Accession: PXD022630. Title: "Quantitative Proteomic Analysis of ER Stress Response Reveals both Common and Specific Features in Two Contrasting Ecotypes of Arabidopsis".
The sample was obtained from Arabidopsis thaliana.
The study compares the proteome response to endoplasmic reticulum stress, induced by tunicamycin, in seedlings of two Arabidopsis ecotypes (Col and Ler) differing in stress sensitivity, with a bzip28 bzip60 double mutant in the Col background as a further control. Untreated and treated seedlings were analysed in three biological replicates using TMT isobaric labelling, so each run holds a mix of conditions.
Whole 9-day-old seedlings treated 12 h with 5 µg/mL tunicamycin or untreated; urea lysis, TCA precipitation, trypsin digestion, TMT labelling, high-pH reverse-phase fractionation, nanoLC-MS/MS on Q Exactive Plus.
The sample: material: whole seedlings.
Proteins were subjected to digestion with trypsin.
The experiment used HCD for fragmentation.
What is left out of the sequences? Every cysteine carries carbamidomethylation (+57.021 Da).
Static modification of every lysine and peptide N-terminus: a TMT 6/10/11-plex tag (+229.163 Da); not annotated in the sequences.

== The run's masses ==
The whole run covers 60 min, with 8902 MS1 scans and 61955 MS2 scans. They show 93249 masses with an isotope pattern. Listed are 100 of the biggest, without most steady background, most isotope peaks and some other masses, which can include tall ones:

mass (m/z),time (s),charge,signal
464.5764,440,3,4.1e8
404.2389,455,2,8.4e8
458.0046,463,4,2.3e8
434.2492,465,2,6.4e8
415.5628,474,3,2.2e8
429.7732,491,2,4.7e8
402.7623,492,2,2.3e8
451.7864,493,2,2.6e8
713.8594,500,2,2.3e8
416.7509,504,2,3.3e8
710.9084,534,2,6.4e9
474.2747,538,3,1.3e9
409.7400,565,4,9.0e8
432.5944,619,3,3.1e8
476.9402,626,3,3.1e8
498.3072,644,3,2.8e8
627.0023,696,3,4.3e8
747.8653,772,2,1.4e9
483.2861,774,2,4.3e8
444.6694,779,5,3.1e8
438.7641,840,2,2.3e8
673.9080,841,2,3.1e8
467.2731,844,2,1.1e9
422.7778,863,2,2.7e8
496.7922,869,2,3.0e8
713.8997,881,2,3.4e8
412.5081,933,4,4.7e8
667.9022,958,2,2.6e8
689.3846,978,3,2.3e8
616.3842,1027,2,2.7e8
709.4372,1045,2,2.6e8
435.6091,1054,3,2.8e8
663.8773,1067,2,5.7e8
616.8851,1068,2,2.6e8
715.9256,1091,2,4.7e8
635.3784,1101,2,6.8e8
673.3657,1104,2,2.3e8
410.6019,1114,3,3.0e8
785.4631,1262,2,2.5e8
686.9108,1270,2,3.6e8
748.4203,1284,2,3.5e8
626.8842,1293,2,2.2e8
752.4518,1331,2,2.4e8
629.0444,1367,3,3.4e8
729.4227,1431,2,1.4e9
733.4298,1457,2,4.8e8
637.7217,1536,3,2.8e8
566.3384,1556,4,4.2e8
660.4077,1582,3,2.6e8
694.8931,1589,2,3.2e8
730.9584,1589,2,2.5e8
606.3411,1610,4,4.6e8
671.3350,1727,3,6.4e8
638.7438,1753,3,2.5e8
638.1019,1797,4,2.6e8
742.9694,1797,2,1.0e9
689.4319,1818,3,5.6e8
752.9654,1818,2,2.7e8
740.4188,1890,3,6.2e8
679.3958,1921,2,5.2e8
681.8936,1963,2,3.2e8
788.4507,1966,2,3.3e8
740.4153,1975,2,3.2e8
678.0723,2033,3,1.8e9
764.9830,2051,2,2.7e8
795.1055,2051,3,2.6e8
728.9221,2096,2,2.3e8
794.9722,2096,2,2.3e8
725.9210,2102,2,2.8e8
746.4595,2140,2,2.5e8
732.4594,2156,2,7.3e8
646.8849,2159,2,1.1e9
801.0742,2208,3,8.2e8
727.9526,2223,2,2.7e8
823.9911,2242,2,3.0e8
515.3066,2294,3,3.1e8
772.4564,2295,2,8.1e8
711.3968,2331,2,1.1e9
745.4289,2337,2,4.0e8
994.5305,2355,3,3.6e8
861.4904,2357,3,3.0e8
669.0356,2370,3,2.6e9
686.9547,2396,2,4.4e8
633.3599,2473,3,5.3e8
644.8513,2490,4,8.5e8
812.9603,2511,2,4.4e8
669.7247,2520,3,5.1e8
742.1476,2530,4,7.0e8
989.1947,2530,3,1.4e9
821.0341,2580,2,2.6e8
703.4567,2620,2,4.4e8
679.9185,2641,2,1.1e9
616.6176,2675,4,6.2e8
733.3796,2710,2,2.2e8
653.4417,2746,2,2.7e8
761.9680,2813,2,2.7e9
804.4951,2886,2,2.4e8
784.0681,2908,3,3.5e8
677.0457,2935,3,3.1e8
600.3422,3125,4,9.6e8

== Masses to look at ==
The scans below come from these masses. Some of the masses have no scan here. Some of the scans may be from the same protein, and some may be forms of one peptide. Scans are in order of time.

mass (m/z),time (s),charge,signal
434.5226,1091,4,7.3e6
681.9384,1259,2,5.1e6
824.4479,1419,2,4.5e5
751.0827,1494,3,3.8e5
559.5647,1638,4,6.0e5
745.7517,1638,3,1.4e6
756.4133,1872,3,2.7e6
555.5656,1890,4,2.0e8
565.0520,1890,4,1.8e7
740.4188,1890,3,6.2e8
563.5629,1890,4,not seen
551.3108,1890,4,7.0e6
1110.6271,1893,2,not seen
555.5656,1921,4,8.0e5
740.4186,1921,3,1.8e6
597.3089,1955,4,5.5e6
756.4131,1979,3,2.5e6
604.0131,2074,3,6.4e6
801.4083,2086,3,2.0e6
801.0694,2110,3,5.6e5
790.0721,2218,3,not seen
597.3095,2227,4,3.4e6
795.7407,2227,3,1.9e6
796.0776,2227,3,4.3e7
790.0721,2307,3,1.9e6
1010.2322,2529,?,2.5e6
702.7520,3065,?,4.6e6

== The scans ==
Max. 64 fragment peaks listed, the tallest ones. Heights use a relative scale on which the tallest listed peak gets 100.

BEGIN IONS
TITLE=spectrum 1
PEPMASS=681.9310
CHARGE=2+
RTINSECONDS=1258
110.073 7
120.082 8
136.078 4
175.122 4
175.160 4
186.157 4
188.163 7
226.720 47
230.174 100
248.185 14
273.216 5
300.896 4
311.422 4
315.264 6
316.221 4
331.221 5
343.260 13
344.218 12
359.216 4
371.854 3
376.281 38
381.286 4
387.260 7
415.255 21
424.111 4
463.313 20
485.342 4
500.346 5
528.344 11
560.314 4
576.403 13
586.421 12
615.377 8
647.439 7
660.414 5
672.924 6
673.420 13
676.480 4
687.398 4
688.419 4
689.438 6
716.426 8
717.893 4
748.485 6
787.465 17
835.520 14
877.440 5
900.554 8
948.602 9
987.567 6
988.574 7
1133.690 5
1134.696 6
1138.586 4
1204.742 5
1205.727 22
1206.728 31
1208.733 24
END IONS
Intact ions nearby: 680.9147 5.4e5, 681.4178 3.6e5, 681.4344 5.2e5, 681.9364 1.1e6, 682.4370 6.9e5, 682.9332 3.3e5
Peak assignments:
* 376.281 = y1
* 463.313 = y2
* 576.403 = y3
* 647.439 = y4
* 748.485 = y5
* 835.520 = y6
* 948.602 = y7
* 344.218 = b1
* 415.255 = b2
* 528.344 = b3
* 615.377 = b4
* 716.426 = b5
* 787.465 = b6
* 900.554 = b7
* 987.567 = b8
* 316.221 = a1
* 387.260 = a2
* 500.346 = a3
* 688.419 = a5
* 672.924 = precursor-H2O++
* 673.420 = precursor-NH3++
* 230.174 = whole tag
* 988.574 = b8 iso1
Peptide call: NAISTALSK (99%)

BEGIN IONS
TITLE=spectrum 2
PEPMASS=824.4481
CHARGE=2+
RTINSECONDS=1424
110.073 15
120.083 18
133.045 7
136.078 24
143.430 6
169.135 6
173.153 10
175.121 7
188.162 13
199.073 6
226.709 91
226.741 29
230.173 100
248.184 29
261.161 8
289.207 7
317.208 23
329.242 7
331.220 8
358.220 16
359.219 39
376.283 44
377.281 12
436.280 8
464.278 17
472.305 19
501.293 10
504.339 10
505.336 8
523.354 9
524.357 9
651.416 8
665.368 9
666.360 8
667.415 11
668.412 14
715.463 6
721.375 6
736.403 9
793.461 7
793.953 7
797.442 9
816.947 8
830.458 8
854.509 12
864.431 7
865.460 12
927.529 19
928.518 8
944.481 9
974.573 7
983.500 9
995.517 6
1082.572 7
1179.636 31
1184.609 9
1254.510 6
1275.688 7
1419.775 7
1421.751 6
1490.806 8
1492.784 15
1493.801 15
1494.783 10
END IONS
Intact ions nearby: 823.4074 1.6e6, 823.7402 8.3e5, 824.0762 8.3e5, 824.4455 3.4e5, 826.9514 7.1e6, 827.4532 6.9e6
Peak assignments:
* 376.283 = y1
* 504.339 = y2
* 667.415 = y3
* 830.458 = y4
* 927.529 = y5
* 1184.609 = y7
* 666.360 = y8++
* 317.208 = b1
* 464.278 = b2
* 721.375 = b4
* 289.207 = a1
* 436.280 = a2
* 120.083 = imm(F)
* 133.045 = imm(C(cam))
* 136.078 = imm(Y)
* 230.173 = whole tag
* 377.281 = y1 iso1
* 928.518 = y5 iso1
Peptide call: SFPCPYYQK (99%)

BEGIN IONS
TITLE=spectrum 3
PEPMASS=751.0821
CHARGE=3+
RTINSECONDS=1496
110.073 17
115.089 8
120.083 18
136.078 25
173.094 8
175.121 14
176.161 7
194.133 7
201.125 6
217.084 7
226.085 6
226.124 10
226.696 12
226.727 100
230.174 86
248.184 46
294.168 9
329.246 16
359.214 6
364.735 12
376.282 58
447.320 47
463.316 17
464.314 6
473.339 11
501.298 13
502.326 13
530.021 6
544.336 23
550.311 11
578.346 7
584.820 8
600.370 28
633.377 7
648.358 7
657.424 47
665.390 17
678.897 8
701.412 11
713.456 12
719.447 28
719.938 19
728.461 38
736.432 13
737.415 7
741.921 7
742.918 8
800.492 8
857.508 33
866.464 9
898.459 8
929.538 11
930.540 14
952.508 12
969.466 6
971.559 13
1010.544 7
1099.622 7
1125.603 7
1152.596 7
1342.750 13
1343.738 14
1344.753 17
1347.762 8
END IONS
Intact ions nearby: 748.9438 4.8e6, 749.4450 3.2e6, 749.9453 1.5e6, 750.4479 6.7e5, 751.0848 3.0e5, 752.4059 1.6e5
Peak assignments:
* 376.282 = y1
* 447.320 = y2
* 665.390 = y3
* 736.432 = y4
* 952.508 = y6
* 329.246 = b1
* 544.336 = b4
* 657.424 = b5
* 728.461 = b6
* 857.508 = b7
* 971.559 = b8
* 1099.622 = b9
* 648.358 = y3-NH3
* 230.174 = whole tag
Peptide call: VSAGLAENQSLSEAW[Dioxidation]AK (90%)

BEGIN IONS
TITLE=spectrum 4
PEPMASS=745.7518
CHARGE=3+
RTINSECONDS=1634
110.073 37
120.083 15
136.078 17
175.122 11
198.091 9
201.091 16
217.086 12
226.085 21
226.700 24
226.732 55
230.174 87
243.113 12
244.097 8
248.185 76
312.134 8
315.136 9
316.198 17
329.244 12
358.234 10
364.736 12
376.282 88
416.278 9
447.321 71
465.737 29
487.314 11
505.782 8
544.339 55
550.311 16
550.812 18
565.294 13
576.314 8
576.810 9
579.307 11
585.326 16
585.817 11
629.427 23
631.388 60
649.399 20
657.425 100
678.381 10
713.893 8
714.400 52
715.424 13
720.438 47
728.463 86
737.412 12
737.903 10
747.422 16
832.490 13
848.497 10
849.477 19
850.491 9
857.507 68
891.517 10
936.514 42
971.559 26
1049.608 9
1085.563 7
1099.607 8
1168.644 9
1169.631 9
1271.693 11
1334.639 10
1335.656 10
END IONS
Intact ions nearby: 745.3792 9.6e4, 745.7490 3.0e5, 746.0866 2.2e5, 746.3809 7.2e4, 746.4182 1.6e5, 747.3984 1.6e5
Peak assignments:
* 376.282 = y1
* 649.399 = y3
* 720.438 = y4
* 849.477 = y5
* 936.514 = y6
* 1049.608 = y7
* 329.244 = b1
* 416.278 = b2
* 487.314 = b3
* 544.339 = b4
* 657.425 = b5
* 728.463 = b6
* 857.507 = b7
* 971.559 = b8
* 1099.607 = b9
* 631.388 = y3-H2O
* 316.198 = y3-H2O++
* 1168.644 = b10-H2O
* 1169.631 = b10-NH3
* 629.427 = a5
* 201.091 = internal AE
* 217.086 = internal SE
* 226.085 = internal EN-H2O
* 243.113 = internal NQ
* 244.097 = internal EN
* 315.136 = internal AEN
* 230.174 = whole tag
* 850.491 = y5 iso1
Peptide call: VSAGLAENQSLSEAWSK (99%)

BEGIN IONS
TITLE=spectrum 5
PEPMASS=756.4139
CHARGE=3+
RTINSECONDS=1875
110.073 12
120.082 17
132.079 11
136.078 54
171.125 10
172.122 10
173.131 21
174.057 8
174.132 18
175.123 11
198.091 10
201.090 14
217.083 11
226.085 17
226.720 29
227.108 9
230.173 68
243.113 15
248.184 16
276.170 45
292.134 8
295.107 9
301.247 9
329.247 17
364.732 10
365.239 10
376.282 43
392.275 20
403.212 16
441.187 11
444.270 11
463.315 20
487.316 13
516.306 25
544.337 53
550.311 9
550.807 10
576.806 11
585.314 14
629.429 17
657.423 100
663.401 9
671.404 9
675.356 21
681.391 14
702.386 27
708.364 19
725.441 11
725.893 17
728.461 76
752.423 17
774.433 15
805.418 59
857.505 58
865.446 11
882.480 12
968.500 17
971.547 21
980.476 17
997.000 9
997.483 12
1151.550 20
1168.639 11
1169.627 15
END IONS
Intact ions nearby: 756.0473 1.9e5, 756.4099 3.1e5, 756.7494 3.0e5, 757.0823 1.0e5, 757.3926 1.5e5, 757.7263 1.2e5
Relative to scan 4, this peptide measures about 31.99 Da heavier. Recurring here: that scan's b1, b3, b4, b5, b6, b7, b8 and y1. Shifted by that mass: scan 4's y3 to 681.391, y4 to 752.423, y6 to 968.500.
Peak assignments:
* 376.282 = y1
* 463.315 = y2
* 681.391 = y3
* 752.423 = y4
* 968.500 = y6
* 329.247 = b1
* 487.316 = b3
* 544.337 = b4
* 657.423 = b5
* 728.461 = b6
* 857.505 = b7
* 971.547 = b8
* 1169.627 = b10-NH3
* 301.247 = a1
* 629.429 = a5
* 230.173 = whole tag
Peptide call: VSAGLAENQSLSEAW[Dioxidation]SK (90%)

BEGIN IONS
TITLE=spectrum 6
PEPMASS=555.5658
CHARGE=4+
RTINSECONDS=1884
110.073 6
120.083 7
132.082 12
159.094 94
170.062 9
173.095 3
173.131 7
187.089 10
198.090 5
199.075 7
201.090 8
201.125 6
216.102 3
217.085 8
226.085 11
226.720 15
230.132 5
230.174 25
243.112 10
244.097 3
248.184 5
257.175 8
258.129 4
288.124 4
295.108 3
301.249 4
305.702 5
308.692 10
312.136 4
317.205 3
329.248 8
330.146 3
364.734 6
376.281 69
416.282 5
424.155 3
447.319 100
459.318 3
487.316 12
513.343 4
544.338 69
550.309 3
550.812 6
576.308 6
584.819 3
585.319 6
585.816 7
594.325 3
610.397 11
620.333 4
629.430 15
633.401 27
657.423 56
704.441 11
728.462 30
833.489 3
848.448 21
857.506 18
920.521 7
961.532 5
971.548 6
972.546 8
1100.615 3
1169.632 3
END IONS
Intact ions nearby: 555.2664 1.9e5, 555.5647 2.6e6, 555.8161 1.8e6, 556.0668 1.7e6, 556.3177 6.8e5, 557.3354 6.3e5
Against scan 3, this peptide measures about 31.99 Da lighter. Recurring here: that scan's b1, b4, b5, b6, b7, b8, y1 and y2. Moved by the same mass: that scan's y3 to 633.401, y4 to 704.441, y6 to 920.521.
Peak assignments:
* 376.281 = y1
* 447.319 = y2
* 633.401 = y3
* 317.205 = y3++
* 704.441 = y4
* 833.489 = y5
* 920.521 = y6
* 329.248 = b1
* 487.316 = b3
* 544.338 = b4
* 657.423 = b5
* 728.462 = b6
* 857.506 = b7
* 971.548 = b8
* 308.692 = y3-NH3++
* 301.249 = a1
* 459.318 = a3
* 629.430 = a5
* 173.095 = internal AE-CO
* 173.131 = internal SL-CO
* 198.090 = internal QS-H2O
* 199.075 = internal SE-H2O
* 201.090 = internal AE
* 201.125 = internal SL
* 216.102 = internal QS
* 217.085 = internal SE
* 226.085 = internal EN-H2O
* 230.132 = internal AW-CO
* 243.112 = internal NQ
* 244.097 = internal EN
* 258.129 = internal AW
* 288.124 = internal SEA
* 312.136 = internal NQS-H2O
* 330.146 = internal NQS
* 159.094 = imm(W)
* 230.174 = whole tag
Peptide call: VSAGLAENQSLSEAWAK (99%)

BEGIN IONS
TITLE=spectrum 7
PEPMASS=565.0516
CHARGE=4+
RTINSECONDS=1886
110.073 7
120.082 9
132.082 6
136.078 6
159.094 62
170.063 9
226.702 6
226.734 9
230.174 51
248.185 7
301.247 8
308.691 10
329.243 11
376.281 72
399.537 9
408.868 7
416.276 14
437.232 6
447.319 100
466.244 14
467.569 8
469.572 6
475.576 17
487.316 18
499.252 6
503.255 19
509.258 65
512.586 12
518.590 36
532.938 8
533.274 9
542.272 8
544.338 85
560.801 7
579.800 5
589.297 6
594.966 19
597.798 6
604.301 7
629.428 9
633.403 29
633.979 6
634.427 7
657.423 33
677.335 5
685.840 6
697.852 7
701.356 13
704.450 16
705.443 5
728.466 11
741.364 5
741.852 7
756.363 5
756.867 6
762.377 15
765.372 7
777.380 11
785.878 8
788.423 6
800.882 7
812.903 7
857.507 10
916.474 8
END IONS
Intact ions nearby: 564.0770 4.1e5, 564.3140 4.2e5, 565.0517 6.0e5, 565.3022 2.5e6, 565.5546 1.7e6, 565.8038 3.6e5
Peak assignments: no assignments
Peptide call: no reliable match

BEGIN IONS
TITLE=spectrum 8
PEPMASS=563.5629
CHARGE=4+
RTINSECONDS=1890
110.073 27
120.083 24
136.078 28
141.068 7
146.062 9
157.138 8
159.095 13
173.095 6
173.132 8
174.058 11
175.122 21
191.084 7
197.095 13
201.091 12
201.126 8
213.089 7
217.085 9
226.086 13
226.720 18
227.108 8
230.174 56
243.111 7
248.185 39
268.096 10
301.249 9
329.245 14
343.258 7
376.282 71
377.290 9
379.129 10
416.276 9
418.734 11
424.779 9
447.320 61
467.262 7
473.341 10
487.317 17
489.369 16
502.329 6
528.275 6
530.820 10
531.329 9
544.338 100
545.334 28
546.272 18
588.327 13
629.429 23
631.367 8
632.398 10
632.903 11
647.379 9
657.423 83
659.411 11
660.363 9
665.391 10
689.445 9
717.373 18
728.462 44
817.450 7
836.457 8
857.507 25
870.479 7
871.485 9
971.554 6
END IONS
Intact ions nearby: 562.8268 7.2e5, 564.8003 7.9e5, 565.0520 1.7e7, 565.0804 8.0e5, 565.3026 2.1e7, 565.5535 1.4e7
The same neutral mass as scan 3, in a different charge state, but 7 min later. Recurring here: scan 3's b4, b5, b6, b7, b8, y1, y2 and y3.
Peak assignments:
* 376.282 = y1
* 447.320 = y2
* 665.391 = y3
* 329.245 = b1
* 416.276 = b2
* 487.317 = b3
* 544.338 = b4
* 657.423 = b5
* 728.462 = b6
* 857.507 = b7
* 971.554 = b8
* 647.379 = y3-H2O
* 301.249 = a1
* 629.429 = a5
* 159.095 = imm(W)
* 230.174 = whole tag
* 377.290 = y1 iso1
* 545.334 = b4 iso1
Peptide call: VSAGLAENQSLSEAW[Dioxidation]AK (90%)

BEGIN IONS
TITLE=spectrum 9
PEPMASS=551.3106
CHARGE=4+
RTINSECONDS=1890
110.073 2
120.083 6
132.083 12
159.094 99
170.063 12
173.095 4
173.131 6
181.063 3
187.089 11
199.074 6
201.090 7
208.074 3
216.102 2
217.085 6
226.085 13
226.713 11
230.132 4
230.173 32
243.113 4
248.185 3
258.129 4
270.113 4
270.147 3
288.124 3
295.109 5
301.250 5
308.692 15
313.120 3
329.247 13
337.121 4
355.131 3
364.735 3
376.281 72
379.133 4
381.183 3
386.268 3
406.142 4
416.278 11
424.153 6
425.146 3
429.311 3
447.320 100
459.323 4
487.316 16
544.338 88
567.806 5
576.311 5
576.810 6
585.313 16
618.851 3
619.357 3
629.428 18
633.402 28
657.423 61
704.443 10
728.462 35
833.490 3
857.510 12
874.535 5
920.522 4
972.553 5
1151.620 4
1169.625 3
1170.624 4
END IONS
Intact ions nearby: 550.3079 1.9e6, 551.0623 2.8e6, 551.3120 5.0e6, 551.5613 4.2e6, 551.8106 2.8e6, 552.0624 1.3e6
Relative to scan 6, the neutral mass is about 17.02 Da lighter. The peaks in common include scan 6's b6, b7, y1, y2, y3, y4, y5 and y6.
Peak assignments:
* 376.281 = y1
* 447.320 = y2
* 633.402 = y3
* 704.443 = y4
* 833.490 = y5
* 920.522 = y6
* 329.247 = b1
* 416.278 = b2
* 487.316 = b3
* 544.338 = b4
* 657.423 = b5
* 728.462 = b6
* 857.510 = b7
* 1169.625 = b10
* 429.311 = y2-H2O
* 308.692 = y3-NH3++
* 1151.620 = b10-H2O
* 301.250 = a1
* 459.323 = a3
* 629.428 = a5
* 173.095 = internal AE-CO
* 199.074 = internal SE-H2O
* 201.090 = internal AE
* 216.102 = internal QS
* 217.085 = internal SE
* 226.085 = internal N[Ammonia-loss]Q
* 230.132 = internal AW-CO
* 258.129 = internal AW
* 270.113 = internal SEA-H2O
* 288.124 = internal SEA
* 295.109 = internal N[Ammonia-loss]QS-H2O
* 313.120 = internal N[Ammonia-loss]QS
* 337.121 = internal EN[Ammonia-loss]Q-H2O
* 355.131 = internal EN[Ammonia-loss]Q
* 159.094 = imm(W)
* 230.173 = whole tag
* 1170.624 = b10 iso1
Peptide call: VSAGLAEN[Ammonia-loss]QSLSEAWAK (50%) / VSAGLAENQ[Ammonia-loss]SLSEAWAK (20%)

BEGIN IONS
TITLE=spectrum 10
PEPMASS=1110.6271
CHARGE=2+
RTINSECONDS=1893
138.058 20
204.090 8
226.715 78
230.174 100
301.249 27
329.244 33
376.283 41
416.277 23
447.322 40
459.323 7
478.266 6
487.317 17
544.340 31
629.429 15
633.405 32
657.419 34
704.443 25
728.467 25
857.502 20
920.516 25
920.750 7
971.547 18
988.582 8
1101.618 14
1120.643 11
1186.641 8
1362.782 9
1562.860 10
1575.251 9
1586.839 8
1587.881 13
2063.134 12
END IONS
Peak assignments:
* 376.283 = y1
* 447.322 = y2
* 633.405 = y3
* 704.443 = y4
* 920.516 = y6
* 1120.643 = y8
* 329.244 = b1
* 416.277 = b2
* 487.317 = b3
* 544.340 = b4
* 657.419 = b5
* 728.467 = b6
* 857.502 = b7
* 971.547 = b8
* 1186.641 = b10
* 1586.839 = b14
* 301.249 = a1
* 459.323 = a3
* 629.429 = a5
* 1101.618 = precursor-NH3++
* 230.174 = whole tag
Peptide call: VSAGLAENQSLSEAWAK as its M+1 isotope (99%)

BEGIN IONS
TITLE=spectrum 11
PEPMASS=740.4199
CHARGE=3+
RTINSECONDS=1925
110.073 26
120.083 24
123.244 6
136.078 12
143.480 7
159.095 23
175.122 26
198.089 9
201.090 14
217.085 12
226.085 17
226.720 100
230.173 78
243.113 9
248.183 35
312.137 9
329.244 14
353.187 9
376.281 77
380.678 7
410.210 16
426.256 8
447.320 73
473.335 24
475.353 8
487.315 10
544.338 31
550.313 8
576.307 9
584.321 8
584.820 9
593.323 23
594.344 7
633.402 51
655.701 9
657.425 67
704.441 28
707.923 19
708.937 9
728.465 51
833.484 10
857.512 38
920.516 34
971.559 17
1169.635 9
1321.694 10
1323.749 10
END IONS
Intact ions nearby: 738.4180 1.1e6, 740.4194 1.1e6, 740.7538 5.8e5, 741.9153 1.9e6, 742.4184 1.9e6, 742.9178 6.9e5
Same neutral mass as scan 6, in a different charge state. The peaks in common include that scan's b7, b8, y1, y2, y3, y4, y5 and y6.
Peak assignments:
* 376.281 = y1
* 447.320 = y2
* 633.402 = y3
* 704.441 = y4
* 833.484 = y5
* 920.516 = y6
* 329.244 = b1
* 487.315 = b3
* 544.338 = b4
* 657.425 = b5
* 728.465 = b6
* 857.512 = b7
* 971.559 = b8
* 201.090 = internal AE
* 217.085 = internal SE
* 243.113 = internal NQ
* 159.095 = imm(W)
* 230.173 = whole tag
Peptide call: VSAGLAENQSLSEAWAK (99%)

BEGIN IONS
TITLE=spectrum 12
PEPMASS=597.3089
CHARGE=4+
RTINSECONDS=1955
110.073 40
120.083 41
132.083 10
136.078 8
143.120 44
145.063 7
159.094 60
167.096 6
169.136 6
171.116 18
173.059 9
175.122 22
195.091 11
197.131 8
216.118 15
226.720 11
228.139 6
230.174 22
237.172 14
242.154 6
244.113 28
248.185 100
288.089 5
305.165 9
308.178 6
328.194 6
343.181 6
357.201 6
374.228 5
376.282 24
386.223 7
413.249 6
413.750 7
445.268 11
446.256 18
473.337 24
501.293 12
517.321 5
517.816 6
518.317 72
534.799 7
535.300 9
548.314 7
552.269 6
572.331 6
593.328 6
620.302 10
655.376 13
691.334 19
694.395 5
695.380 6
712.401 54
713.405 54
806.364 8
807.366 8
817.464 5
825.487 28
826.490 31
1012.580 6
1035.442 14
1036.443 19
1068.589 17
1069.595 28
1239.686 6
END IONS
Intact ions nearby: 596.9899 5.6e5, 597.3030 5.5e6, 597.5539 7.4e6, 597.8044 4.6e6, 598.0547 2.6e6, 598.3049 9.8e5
Peak assignments:
* 175.122 = y1
* 518.317 = y4
* 655.376 = y5
* 328.194 = y5++
* 712.401 = y6
* 825.487 = y7
* 413.249 = y7++
* 1068.589 = y9
* 534.799 = y9++
* 445.268 = b3
* 691.334 = b5
* 806.364 = b6
* 1035.442 = b9
* 305.165 = y2-NH3
* 501.293 = y4-NH3
* 695.380 = y6-NH3
* 143.120 = internal GI-CO
* 145.063 = internal GS
* 167.096 = internal GH-CO
* 169.136 = internal PV-CO
* 171.116 = internal GI
* 173.059 = internal N[Deamidated]G
* 195.091 = internal GH
* 197.131 = internal PV
* 216.118 = internal GW-CO
* 228.139 = internal AVG
* 242.154 = internal GIA
* 244.113 = internal GW
* 288.089 = internal DN[Deamidated]G
* 308.178 = internal LGH
* 343.181 = internal VGW
* 357.201 = internal GWL
* 110.073 = imm(H)
* 120.083 = imm(F)
* 159.094 = imm(W)
* 230.174 = whole tag
* 413.750 = y7++ iso1
* 535.300 = y9++ iso1
* 807.366 = b6 iso1
Peptide call: AGSMDN[Deamidated]GDGIAVGWLGHPVFR (95%)

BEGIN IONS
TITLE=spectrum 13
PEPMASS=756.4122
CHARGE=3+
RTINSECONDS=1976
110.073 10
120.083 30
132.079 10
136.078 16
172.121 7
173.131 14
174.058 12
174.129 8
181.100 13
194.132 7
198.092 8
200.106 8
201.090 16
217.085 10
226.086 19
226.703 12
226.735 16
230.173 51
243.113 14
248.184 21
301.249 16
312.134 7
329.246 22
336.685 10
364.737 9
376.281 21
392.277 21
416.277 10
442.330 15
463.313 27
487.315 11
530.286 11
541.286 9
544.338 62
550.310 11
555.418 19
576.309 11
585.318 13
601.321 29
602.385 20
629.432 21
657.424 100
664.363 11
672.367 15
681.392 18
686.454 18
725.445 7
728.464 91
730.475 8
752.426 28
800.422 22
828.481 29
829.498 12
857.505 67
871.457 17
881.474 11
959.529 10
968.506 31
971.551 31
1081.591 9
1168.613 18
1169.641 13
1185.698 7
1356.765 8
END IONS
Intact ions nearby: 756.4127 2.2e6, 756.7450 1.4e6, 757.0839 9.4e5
Same precursor as scan 5, but 2 min later. The peaks in common include that scan's b6, b7, b8, y1, y2, y3, y4 and y6.
Peak assignments:
* 376.281 = y1
* 463.313 = y2
* 681.392 = y3
* 752.426 = y4
* 881.474 = y5
* 968.506 = y6
* 1081.591 = y7
* 1168.613 = y8
* 329.246 = b1
* 416.277 = b2
* 487.315 = b3
* 544.338 = b4
* 657.424 = b5
* 728.464 = b6
* 857.505 = b7
* 971.551 = b8
* 664.363 = y3-NH3
* 576.309 = y8-NH3++
* 301.249 = a1
* 629.432 = a5
* 201.090 = internal AE
* 217.085 = internal SE
* 243.113 = internal NQ
* 230.173 = whole tag
Peptide call: VSAGLAENQSLSEAW[Dioxidation]SK (90%)

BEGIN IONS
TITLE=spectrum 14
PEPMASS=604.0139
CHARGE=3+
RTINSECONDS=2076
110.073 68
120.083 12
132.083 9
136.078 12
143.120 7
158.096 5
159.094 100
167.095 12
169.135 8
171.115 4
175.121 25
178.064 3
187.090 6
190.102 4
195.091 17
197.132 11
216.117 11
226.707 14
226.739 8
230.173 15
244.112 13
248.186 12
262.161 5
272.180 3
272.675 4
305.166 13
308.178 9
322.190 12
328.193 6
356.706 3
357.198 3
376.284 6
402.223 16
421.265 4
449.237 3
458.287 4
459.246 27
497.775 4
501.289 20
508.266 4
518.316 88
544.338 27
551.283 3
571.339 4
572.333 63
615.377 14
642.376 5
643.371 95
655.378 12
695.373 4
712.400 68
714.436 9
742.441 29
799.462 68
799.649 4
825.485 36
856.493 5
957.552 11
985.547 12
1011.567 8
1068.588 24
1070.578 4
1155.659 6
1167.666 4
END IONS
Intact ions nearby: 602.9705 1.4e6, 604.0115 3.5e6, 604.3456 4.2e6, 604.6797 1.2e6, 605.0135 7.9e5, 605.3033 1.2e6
Against scan 12, this peptide measures about 576.19 Da lighter. Recurring here: scan 12's y1, y4, y5, y5++, y6, y7 and y9. Shifted by that mass: that scan's b9 to 459.246 (b3 here).
Peak assignments:
* 175.121 = y1
* 322.190 = y2
* 421.265 = y3
* 518.316 = y4
* 655.378 = y5
* 328.193 = y5++
* 712.400 = y6
* 356.706 = y6++
* 825.485 = y7
* 1011.567 = y8
* 1068.588 = y9
* 1167.666 = y10
* 402.223 = b2
* 459.246 = b3
* 572.333 = b4
* 643.371 = b5
* 742.441 = b6
* 799.462 = b7
* 985.547 = b8
* 1155.659 = b10
* 158.096 = y1-NH3
* 305.166 = y2-NH3
* 501.289 = y4-NH3
* 497.775 = y8-NH3++
* 544.338 = a4
* 615.377 = a5
* 714.436 = a6
* 957.552 = a8
* 143.120 = internal GI-CO
* 167.095 = internal GH-CO
* 169.135 = internal PV-CO
* 171.115 = internal GI
* 195.091 = internal GH
* 197.132 = internal PV
* 216.117 = internal GW-CO
* 244.112 = internal GW
* 308.178 = internal LGH
* 357.198 = internal GWL
* 110.073 = imm(H)
* 120.083 = imm(F)
* 159.094 = imm(W)
* 230.173 = whole tag
Peptide call: GDGIAVGWLGHPVFR (99%)

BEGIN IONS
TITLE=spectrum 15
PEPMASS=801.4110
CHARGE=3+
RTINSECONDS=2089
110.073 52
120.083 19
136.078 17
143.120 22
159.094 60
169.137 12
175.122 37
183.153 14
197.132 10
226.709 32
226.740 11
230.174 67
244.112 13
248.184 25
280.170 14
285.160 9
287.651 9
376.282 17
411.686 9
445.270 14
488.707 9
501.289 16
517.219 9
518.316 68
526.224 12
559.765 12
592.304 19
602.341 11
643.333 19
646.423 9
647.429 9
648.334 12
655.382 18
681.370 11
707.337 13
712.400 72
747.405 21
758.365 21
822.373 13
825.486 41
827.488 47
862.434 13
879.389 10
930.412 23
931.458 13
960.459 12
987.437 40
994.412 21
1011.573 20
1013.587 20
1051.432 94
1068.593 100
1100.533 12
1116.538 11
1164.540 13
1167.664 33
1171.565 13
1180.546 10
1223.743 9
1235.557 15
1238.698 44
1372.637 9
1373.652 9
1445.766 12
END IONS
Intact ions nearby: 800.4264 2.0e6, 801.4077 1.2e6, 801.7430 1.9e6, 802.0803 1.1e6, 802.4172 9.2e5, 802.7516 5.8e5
Relative to scan 12, this peptide measures about 16.00 Da heavier. Shared peaks include that scan's b3, y1, y4, y5, y6, y7 and y9. Shifted by that mass: scan 12's b5 to 707.337, b6 to 822.373, b9 to 1051.432.
Peak assignments:
* 175.122 = y1
* 518.316 = y4
* 655.382 = y5
* 712.400 = y6
* 825.486 = y7
* 1011.573 = y8
* 1068.593 = y9
* 1167.664 = y10
* 1238.698 = y11
* 445.270 = b3
* 592.304 = b4
* 707.337 = b5
* 822.373 = b6
* 879.389 = b7
* 994.412 = b8
* 1051.432 = b9
* 1164.540 = b10
* 1235.557 = b11
* 501.289 = y4-NH3
* 643.333 = b5-CH4SO
* 758.365 = b6-CH4SO
* 930.412 = b8-CH4SO
* 987.437 = b9-CH4SO
* 1100.533 = b10-CH4SO
* 1171.565 = b11-CH4SO
* 1373.652 = b13-H2O
* 169.137 = internal PV-CO
* 197.132 = internal PV
* 244.112 = internal GW
* 110.073 = imm(H)
* 120.083 = imm(F)
* 159.094 = imm(W)
* 230.174 = whole tag
Peptide call: AGSM[Oxidation]DN[Deamidated]GDGIAVGWLGHPVFR (99%)

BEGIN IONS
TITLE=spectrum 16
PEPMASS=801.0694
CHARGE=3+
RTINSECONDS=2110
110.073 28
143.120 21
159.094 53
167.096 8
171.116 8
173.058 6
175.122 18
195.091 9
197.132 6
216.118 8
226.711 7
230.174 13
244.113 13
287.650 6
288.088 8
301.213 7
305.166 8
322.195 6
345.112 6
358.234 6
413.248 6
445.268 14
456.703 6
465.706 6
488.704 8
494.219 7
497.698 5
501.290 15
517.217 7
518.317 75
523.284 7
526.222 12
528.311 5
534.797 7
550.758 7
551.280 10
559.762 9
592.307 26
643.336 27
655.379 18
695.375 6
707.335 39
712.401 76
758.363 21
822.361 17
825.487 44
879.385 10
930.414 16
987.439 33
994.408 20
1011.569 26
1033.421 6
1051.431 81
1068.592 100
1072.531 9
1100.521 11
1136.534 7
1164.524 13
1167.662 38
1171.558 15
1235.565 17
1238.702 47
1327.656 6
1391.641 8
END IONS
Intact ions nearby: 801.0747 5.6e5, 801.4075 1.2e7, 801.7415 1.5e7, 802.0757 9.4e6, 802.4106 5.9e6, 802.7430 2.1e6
Compared with scan 15, this peptide measures about 1.02 Da lighter. Recurring here: that scan's y4, y5, y6, y7, y8, y9, y10 and y11.
Peak assignments:
* 175.122 = y1
* 322.195 = y2
* 518.317 = y4
* 655.379 = y5
* 712.401 = y6
* 825.487 = y7
* 413.248 = y7++
* 1011.569 = y8
* 1068.592 = y9
* 534.797 = y9++
* 1167.662 = y10
* 1238.702 = y11
* 301.213 = b1
* 358.234 = b2
* 445.268 = b3
* 592.307 = b4
* 707.335 = b5
* 305.166 = y2-NH3
* 501.290 = y4-NH3
* 695.375 = y6-NH3
* 528.311 = b4-CH4SO
* 643.336 = b5-CH4SO
* 1033.421 = b9-NH3
* 143.120 = internal GI-CO
* 167.096 = internal GH-CO
* 171.116 = internal GI
* 173.058 = internal GD
* 195.091 = internal GH
* 197.132 = internal PV
* 216.118 = internal GW-CO
* 244.113 = internal GW
* 110.073 = imm(H)
* 159.094 = imm(W)
* 230.174 = whole tag
Peptide call: AGSM[Oxidation]DNGDGIAVGWLGHPVFR (90%)

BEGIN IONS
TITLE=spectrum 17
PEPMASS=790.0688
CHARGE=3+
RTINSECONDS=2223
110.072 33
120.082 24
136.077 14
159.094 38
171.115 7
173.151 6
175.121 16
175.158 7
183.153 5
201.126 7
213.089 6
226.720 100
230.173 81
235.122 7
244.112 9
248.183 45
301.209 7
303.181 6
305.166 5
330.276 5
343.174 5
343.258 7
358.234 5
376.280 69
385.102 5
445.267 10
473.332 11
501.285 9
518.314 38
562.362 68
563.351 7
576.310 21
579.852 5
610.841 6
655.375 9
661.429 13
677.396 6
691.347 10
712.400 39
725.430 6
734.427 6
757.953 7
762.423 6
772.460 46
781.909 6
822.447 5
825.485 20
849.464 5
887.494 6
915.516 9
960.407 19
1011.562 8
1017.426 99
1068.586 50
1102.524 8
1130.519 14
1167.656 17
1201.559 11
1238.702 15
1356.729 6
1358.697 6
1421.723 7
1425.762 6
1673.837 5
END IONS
Compared with scan 12, this peptide measures about 18.02 Da lighter. The peaks in common include scan 12's b3, b5, y1, y4, y5, y6, y7 and y9. Moved by the same mass: scan 12's b9 to 1017.426.
Peak assignments:
* 175.121 = y1
* 518.314 = y4
* 655.375 = y5
* 712.400 = y6
* 825.485 = y7
* 1011.562 = y8
* 1068.586 = y9
* 1167.656 = y10
* 1238.702 = y11
* 762.423 = y14++
* 301.209 = b1
* 358.234 = b2
* 445.267 = b3
* 576.310 = b4
* 691.347 = b5
* 960.407 = b8
* 1017.426 = b9
* 1130.519 = b10
* 1201.559 = b11
* 305.166 = y2-NH3
* 501.285 = y4-NH3
* 1102.524 = a10
* 171.115 = internal GI
* 235.122 = internal HP
* 244.112 = internal GW
* 385.102 = internal DN[Ammonia-loss]GD
* 110.072 = imm(H)
* 120.082 = imm(F)
* 159.094 = imm(W)
* 230.173 = whole tag
Peptide call: AGSMDN[Ammonia-loss]GDGIAVGWLGHPVFR (70%)

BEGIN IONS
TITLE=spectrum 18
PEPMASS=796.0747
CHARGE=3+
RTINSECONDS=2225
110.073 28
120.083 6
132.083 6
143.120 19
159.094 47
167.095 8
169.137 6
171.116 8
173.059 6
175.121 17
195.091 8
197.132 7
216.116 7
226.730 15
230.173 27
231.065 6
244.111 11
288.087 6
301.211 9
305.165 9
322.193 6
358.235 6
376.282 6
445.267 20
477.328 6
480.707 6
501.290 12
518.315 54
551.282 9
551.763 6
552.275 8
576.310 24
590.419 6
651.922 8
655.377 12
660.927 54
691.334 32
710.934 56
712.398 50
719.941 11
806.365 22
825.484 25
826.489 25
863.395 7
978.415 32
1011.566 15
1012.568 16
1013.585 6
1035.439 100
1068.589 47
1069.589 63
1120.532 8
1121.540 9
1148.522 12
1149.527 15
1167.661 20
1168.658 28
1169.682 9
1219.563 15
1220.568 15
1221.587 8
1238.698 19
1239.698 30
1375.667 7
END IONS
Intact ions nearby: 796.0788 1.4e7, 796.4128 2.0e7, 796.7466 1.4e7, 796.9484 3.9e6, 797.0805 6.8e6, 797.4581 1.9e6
Same neutral mass as scan 12, in a different charge state, but 4 min later. Recurring here: that scan's b6, b9, y1, y4, y5, y6, y7 and y9.
Peak assignments:
* 175.121 = y1
* 322.193 = y2
* 518.315 = y4
* 655.377 = y5
* 712.398 = y6
* 825.484 = y7
* 1011.566 = y8
* 1068.589 = y9
* 1167.661 = y10
* 1238.698 = y11
* 301.211 = b1
* 358.235 = b2
* 445.267 = b3
* 576.310 = b4
* 691.334 = b5
* 806.365 = b6
* 863.395 = b7
* 978.415 = b8
* 1035.439 = b9
* 1148.522 = b10
* 1219.563 = b11
* 1375.667 = b13
* 305.165 = y2-NH3
* 501.290 = y4-NH3
* 1120.532 = a10
* 143.120 = internal GI-CO
* 167.095 = internal GH-CO
* 169.137 = internal PV-CO
* 171.116 = internal GI
* 173.059 = internal N[Deamidated]G
* 195.091 = internal GH
* 197.132 = internal PV
* 216.116 = internal GW-CO
* 231.065 = internal DN[Deamidated]
* 244.111 = internal GW
* 288.087 = internal DN[Deamidated]G
* 110.073 = imm(H)
* 120.083 = imm(F)
* 159.094 = imm(W)
* 230.173 = whole tag
* 826.489 = y7 iso1
* 1012.568 = y8 iso1
* 1013.585 = y8 iso2
* 1069.589 = y9 iso1
* 1121.540 = a10 iso1
* 1149.527 = b10 iso1
* 1168.658 = y10 iso1
* 1220.568 = b11 iso1
* 1221.587 = b11 iso2
Peptide call: AGSMDN[Deamidated]GDGIAVGWLGHPVFR (99%)

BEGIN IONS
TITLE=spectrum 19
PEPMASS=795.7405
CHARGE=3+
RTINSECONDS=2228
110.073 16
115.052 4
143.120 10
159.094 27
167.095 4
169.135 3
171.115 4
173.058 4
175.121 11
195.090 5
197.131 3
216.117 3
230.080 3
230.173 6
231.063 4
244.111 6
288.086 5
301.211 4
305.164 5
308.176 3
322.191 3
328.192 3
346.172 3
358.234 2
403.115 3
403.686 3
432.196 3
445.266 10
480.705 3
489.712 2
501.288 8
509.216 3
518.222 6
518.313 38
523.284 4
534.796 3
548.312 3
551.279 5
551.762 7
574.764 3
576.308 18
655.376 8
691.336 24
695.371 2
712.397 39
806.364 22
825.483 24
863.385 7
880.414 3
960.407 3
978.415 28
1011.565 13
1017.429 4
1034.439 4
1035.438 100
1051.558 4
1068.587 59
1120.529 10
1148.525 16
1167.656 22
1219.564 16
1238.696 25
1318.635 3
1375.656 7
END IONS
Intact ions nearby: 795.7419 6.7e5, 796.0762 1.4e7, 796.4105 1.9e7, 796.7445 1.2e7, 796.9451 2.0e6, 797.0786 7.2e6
Relative to scan 18, this peptide measures about 1.00 Da lighter. Shared peaks include that scan's y4, y5, y6, y7, y8, y9, y10 and y11.
Peak assignments:
* 175.121 = y1
* 322.191 = y2
* 518.313 = y4
* 655.376 = y5
* 328.192 = y5++
* 712.397 = y6
* 825.483 = y7
* 1011.565 = y8
* 1068.587 = y9
* 534.796 = y9++
* 1167.656 = y10
* 1238.696 = y11
* 301.211 = b1
* 358.234 = b2
* 445.266 = b3
* 576.308 = b4
* 691.336 = b5
* 305.164 = y2-NH3
* 501.288 = y4-NH3
* 695.371 = y6-NH3
* 1051.558 = y9-NH3
* 960.407 = b8-NH3
* 1017.429 = b9-NH3
* 548.312 = a4
* 143.120 = internal GI-CO
* 167.095 = internal GH-CO
* 169.135 = internal PV-CO
* 171.115 = internal GI
* 173.058 = internal GD
* 195.090 = internal GH
* 197.131 = internal PV
* 216.117 = internal GW-CO
* 230.080 = internal DN
* 244.111 = internal GW
* 308.176 = internal LGH
* 110.073 = imm(H)
* 159.094 = imm(W)
* 230.173 = whole tag
Peptide call: AGSMDNGDGIAVGWLGHPVFR (90%)

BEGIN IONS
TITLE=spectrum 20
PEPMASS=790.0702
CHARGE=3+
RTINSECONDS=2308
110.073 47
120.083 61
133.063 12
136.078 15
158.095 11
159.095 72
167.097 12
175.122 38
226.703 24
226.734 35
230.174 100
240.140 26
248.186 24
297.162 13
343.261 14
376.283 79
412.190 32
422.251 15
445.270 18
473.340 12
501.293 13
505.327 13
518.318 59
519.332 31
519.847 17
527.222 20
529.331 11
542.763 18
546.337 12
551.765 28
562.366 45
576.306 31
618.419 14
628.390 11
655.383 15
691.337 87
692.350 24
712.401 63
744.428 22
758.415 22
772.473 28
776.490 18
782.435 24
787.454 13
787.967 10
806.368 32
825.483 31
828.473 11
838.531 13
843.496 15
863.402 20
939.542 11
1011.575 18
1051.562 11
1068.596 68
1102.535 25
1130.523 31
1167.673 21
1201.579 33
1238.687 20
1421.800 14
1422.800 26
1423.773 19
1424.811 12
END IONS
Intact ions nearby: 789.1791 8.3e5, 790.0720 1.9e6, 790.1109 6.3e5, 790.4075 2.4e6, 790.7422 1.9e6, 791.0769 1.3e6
Against scan 19, the neutral mass is about 17.01 Da lighter. The peaks in common include scan 19's y4, y5, y6, y7, y8, y9, y10 and y11.
Peak assignments:
* 175.122 = y1
* 518.318 = y4
* 655.383 = y5
* 712.401 = y6
* 825.483 = y7
* 1011.575 = y8
* 1068.596 = y9
* 1167.673 = y10
* 1238.687 = y11
* 445.270 = b3
* 576.306 = b4
* 691.337 = b5
* 1130.523 = b10
* 1201.579 = b11
* 158.095 = y1-NH3
* 501.293 = y4-NH3
* 1051.562 = y9-NH3
* 782.435 = y15-NH3++
* 1102.535 = a10
* 110.073 = imm(H)
* 120.083 = imm(F)
* 159.095 = imm(W)
* 230.174 = whole tag
* 692.350 = b5 iso1
Peptide call: AGSMDN[Ammonia-loss]GDGIAVGWLGHPVFR (65%)

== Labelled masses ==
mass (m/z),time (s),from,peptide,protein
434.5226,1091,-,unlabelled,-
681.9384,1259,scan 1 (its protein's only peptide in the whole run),NAISTALSK,hypothetical protein (A0A7G2DWH1) (rests on one peptide)
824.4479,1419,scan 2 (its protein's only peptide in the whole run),SFPCPYYQK,SQD2 (rests on one peptide)
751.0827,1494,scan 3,VSAGLAENQSLSEAW[Dioxidation]AK,psbB
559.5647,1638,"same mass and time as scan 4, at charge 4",VSAGLAENQSLSEAWSK,a variant or close relative of psbB
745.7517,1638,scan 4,VSAGLAENQSLSEAWSK,a variant or close relative of psbB
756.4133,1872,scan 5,VSAGLAENQSLSEAW[Dioxidation]SK,a variant or close relative of psbB
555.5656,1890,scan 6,VSAGLAENQSLSEAWAK,psbB
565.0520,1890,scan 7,unlabelled,-
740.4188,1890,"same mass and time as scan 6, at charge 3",VSAGLAENQSLSEAWAK,psbB
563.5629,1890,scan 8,VSAGLAENQSLSEAW[Dioxidation]AK,psbB
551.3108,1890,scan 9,VSAGLAEN[Ammonia-loss]QSLSEAWAK (uncertain),"psbB, if the peptide is right"
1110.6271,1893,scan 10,VSAGLAENQSLSEAWAK as its M+1 isotope,psbB
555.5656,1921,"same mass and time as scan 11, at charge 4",VSAGLAENQSLSEAWAK,psbB
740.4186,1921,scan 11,VSAGLAENQSLSEAWAK,psbB
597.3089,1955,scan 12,AGSMDN[Deamidated]GDGIAVGWLGHPVFR,psbB
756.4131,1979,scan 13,VSAGLAENQSLSEAW[Dioxidation]SK,a variant or close relative of psbB
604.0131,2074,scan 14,GDGIAVGWLGHPVFR,psbB
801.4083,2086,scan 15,AGSM[Oxidation]DN[Deamidated]GDGIAVGWLGHPVFR,psbB
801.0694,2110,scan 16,AGSM[Oxidation]DNGDGIAVGWLGHPVFR,psbB
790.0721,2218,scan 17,AGSMDN[Ammonia-loss]GDGIAVGWLGHPVFR (uncertain),"psbB, if the peptide is right"
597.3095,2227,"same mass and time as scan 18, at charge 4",AGSMDN[Deamidated]GDGIAVGWLGHPVFR,psbB
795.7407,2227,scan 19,AGSMDNGDGIAVGWLGHPVFR,psbB
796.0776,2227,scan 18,AGSMDN[Deamidated]GDGIAVGWLGHPVFR,psbB
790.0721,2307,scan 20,AGSMDN[Ammonia-loss]GDGIAVGWLGHPVFR (uncertain),"psbB, if the peptide is right"
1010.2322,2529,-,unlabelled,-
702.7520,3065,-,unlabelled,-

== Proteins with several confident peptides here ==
- Scans 3, 4, 5, 6, 8, 10, 11, 12, 13, 14, 15, 16, 18 and 19: 4 peptides of Photosystem II CP47 reaction center protein (psbB, P56777) or of its close relatives. Scans 9, 17 and 20 may belong here too.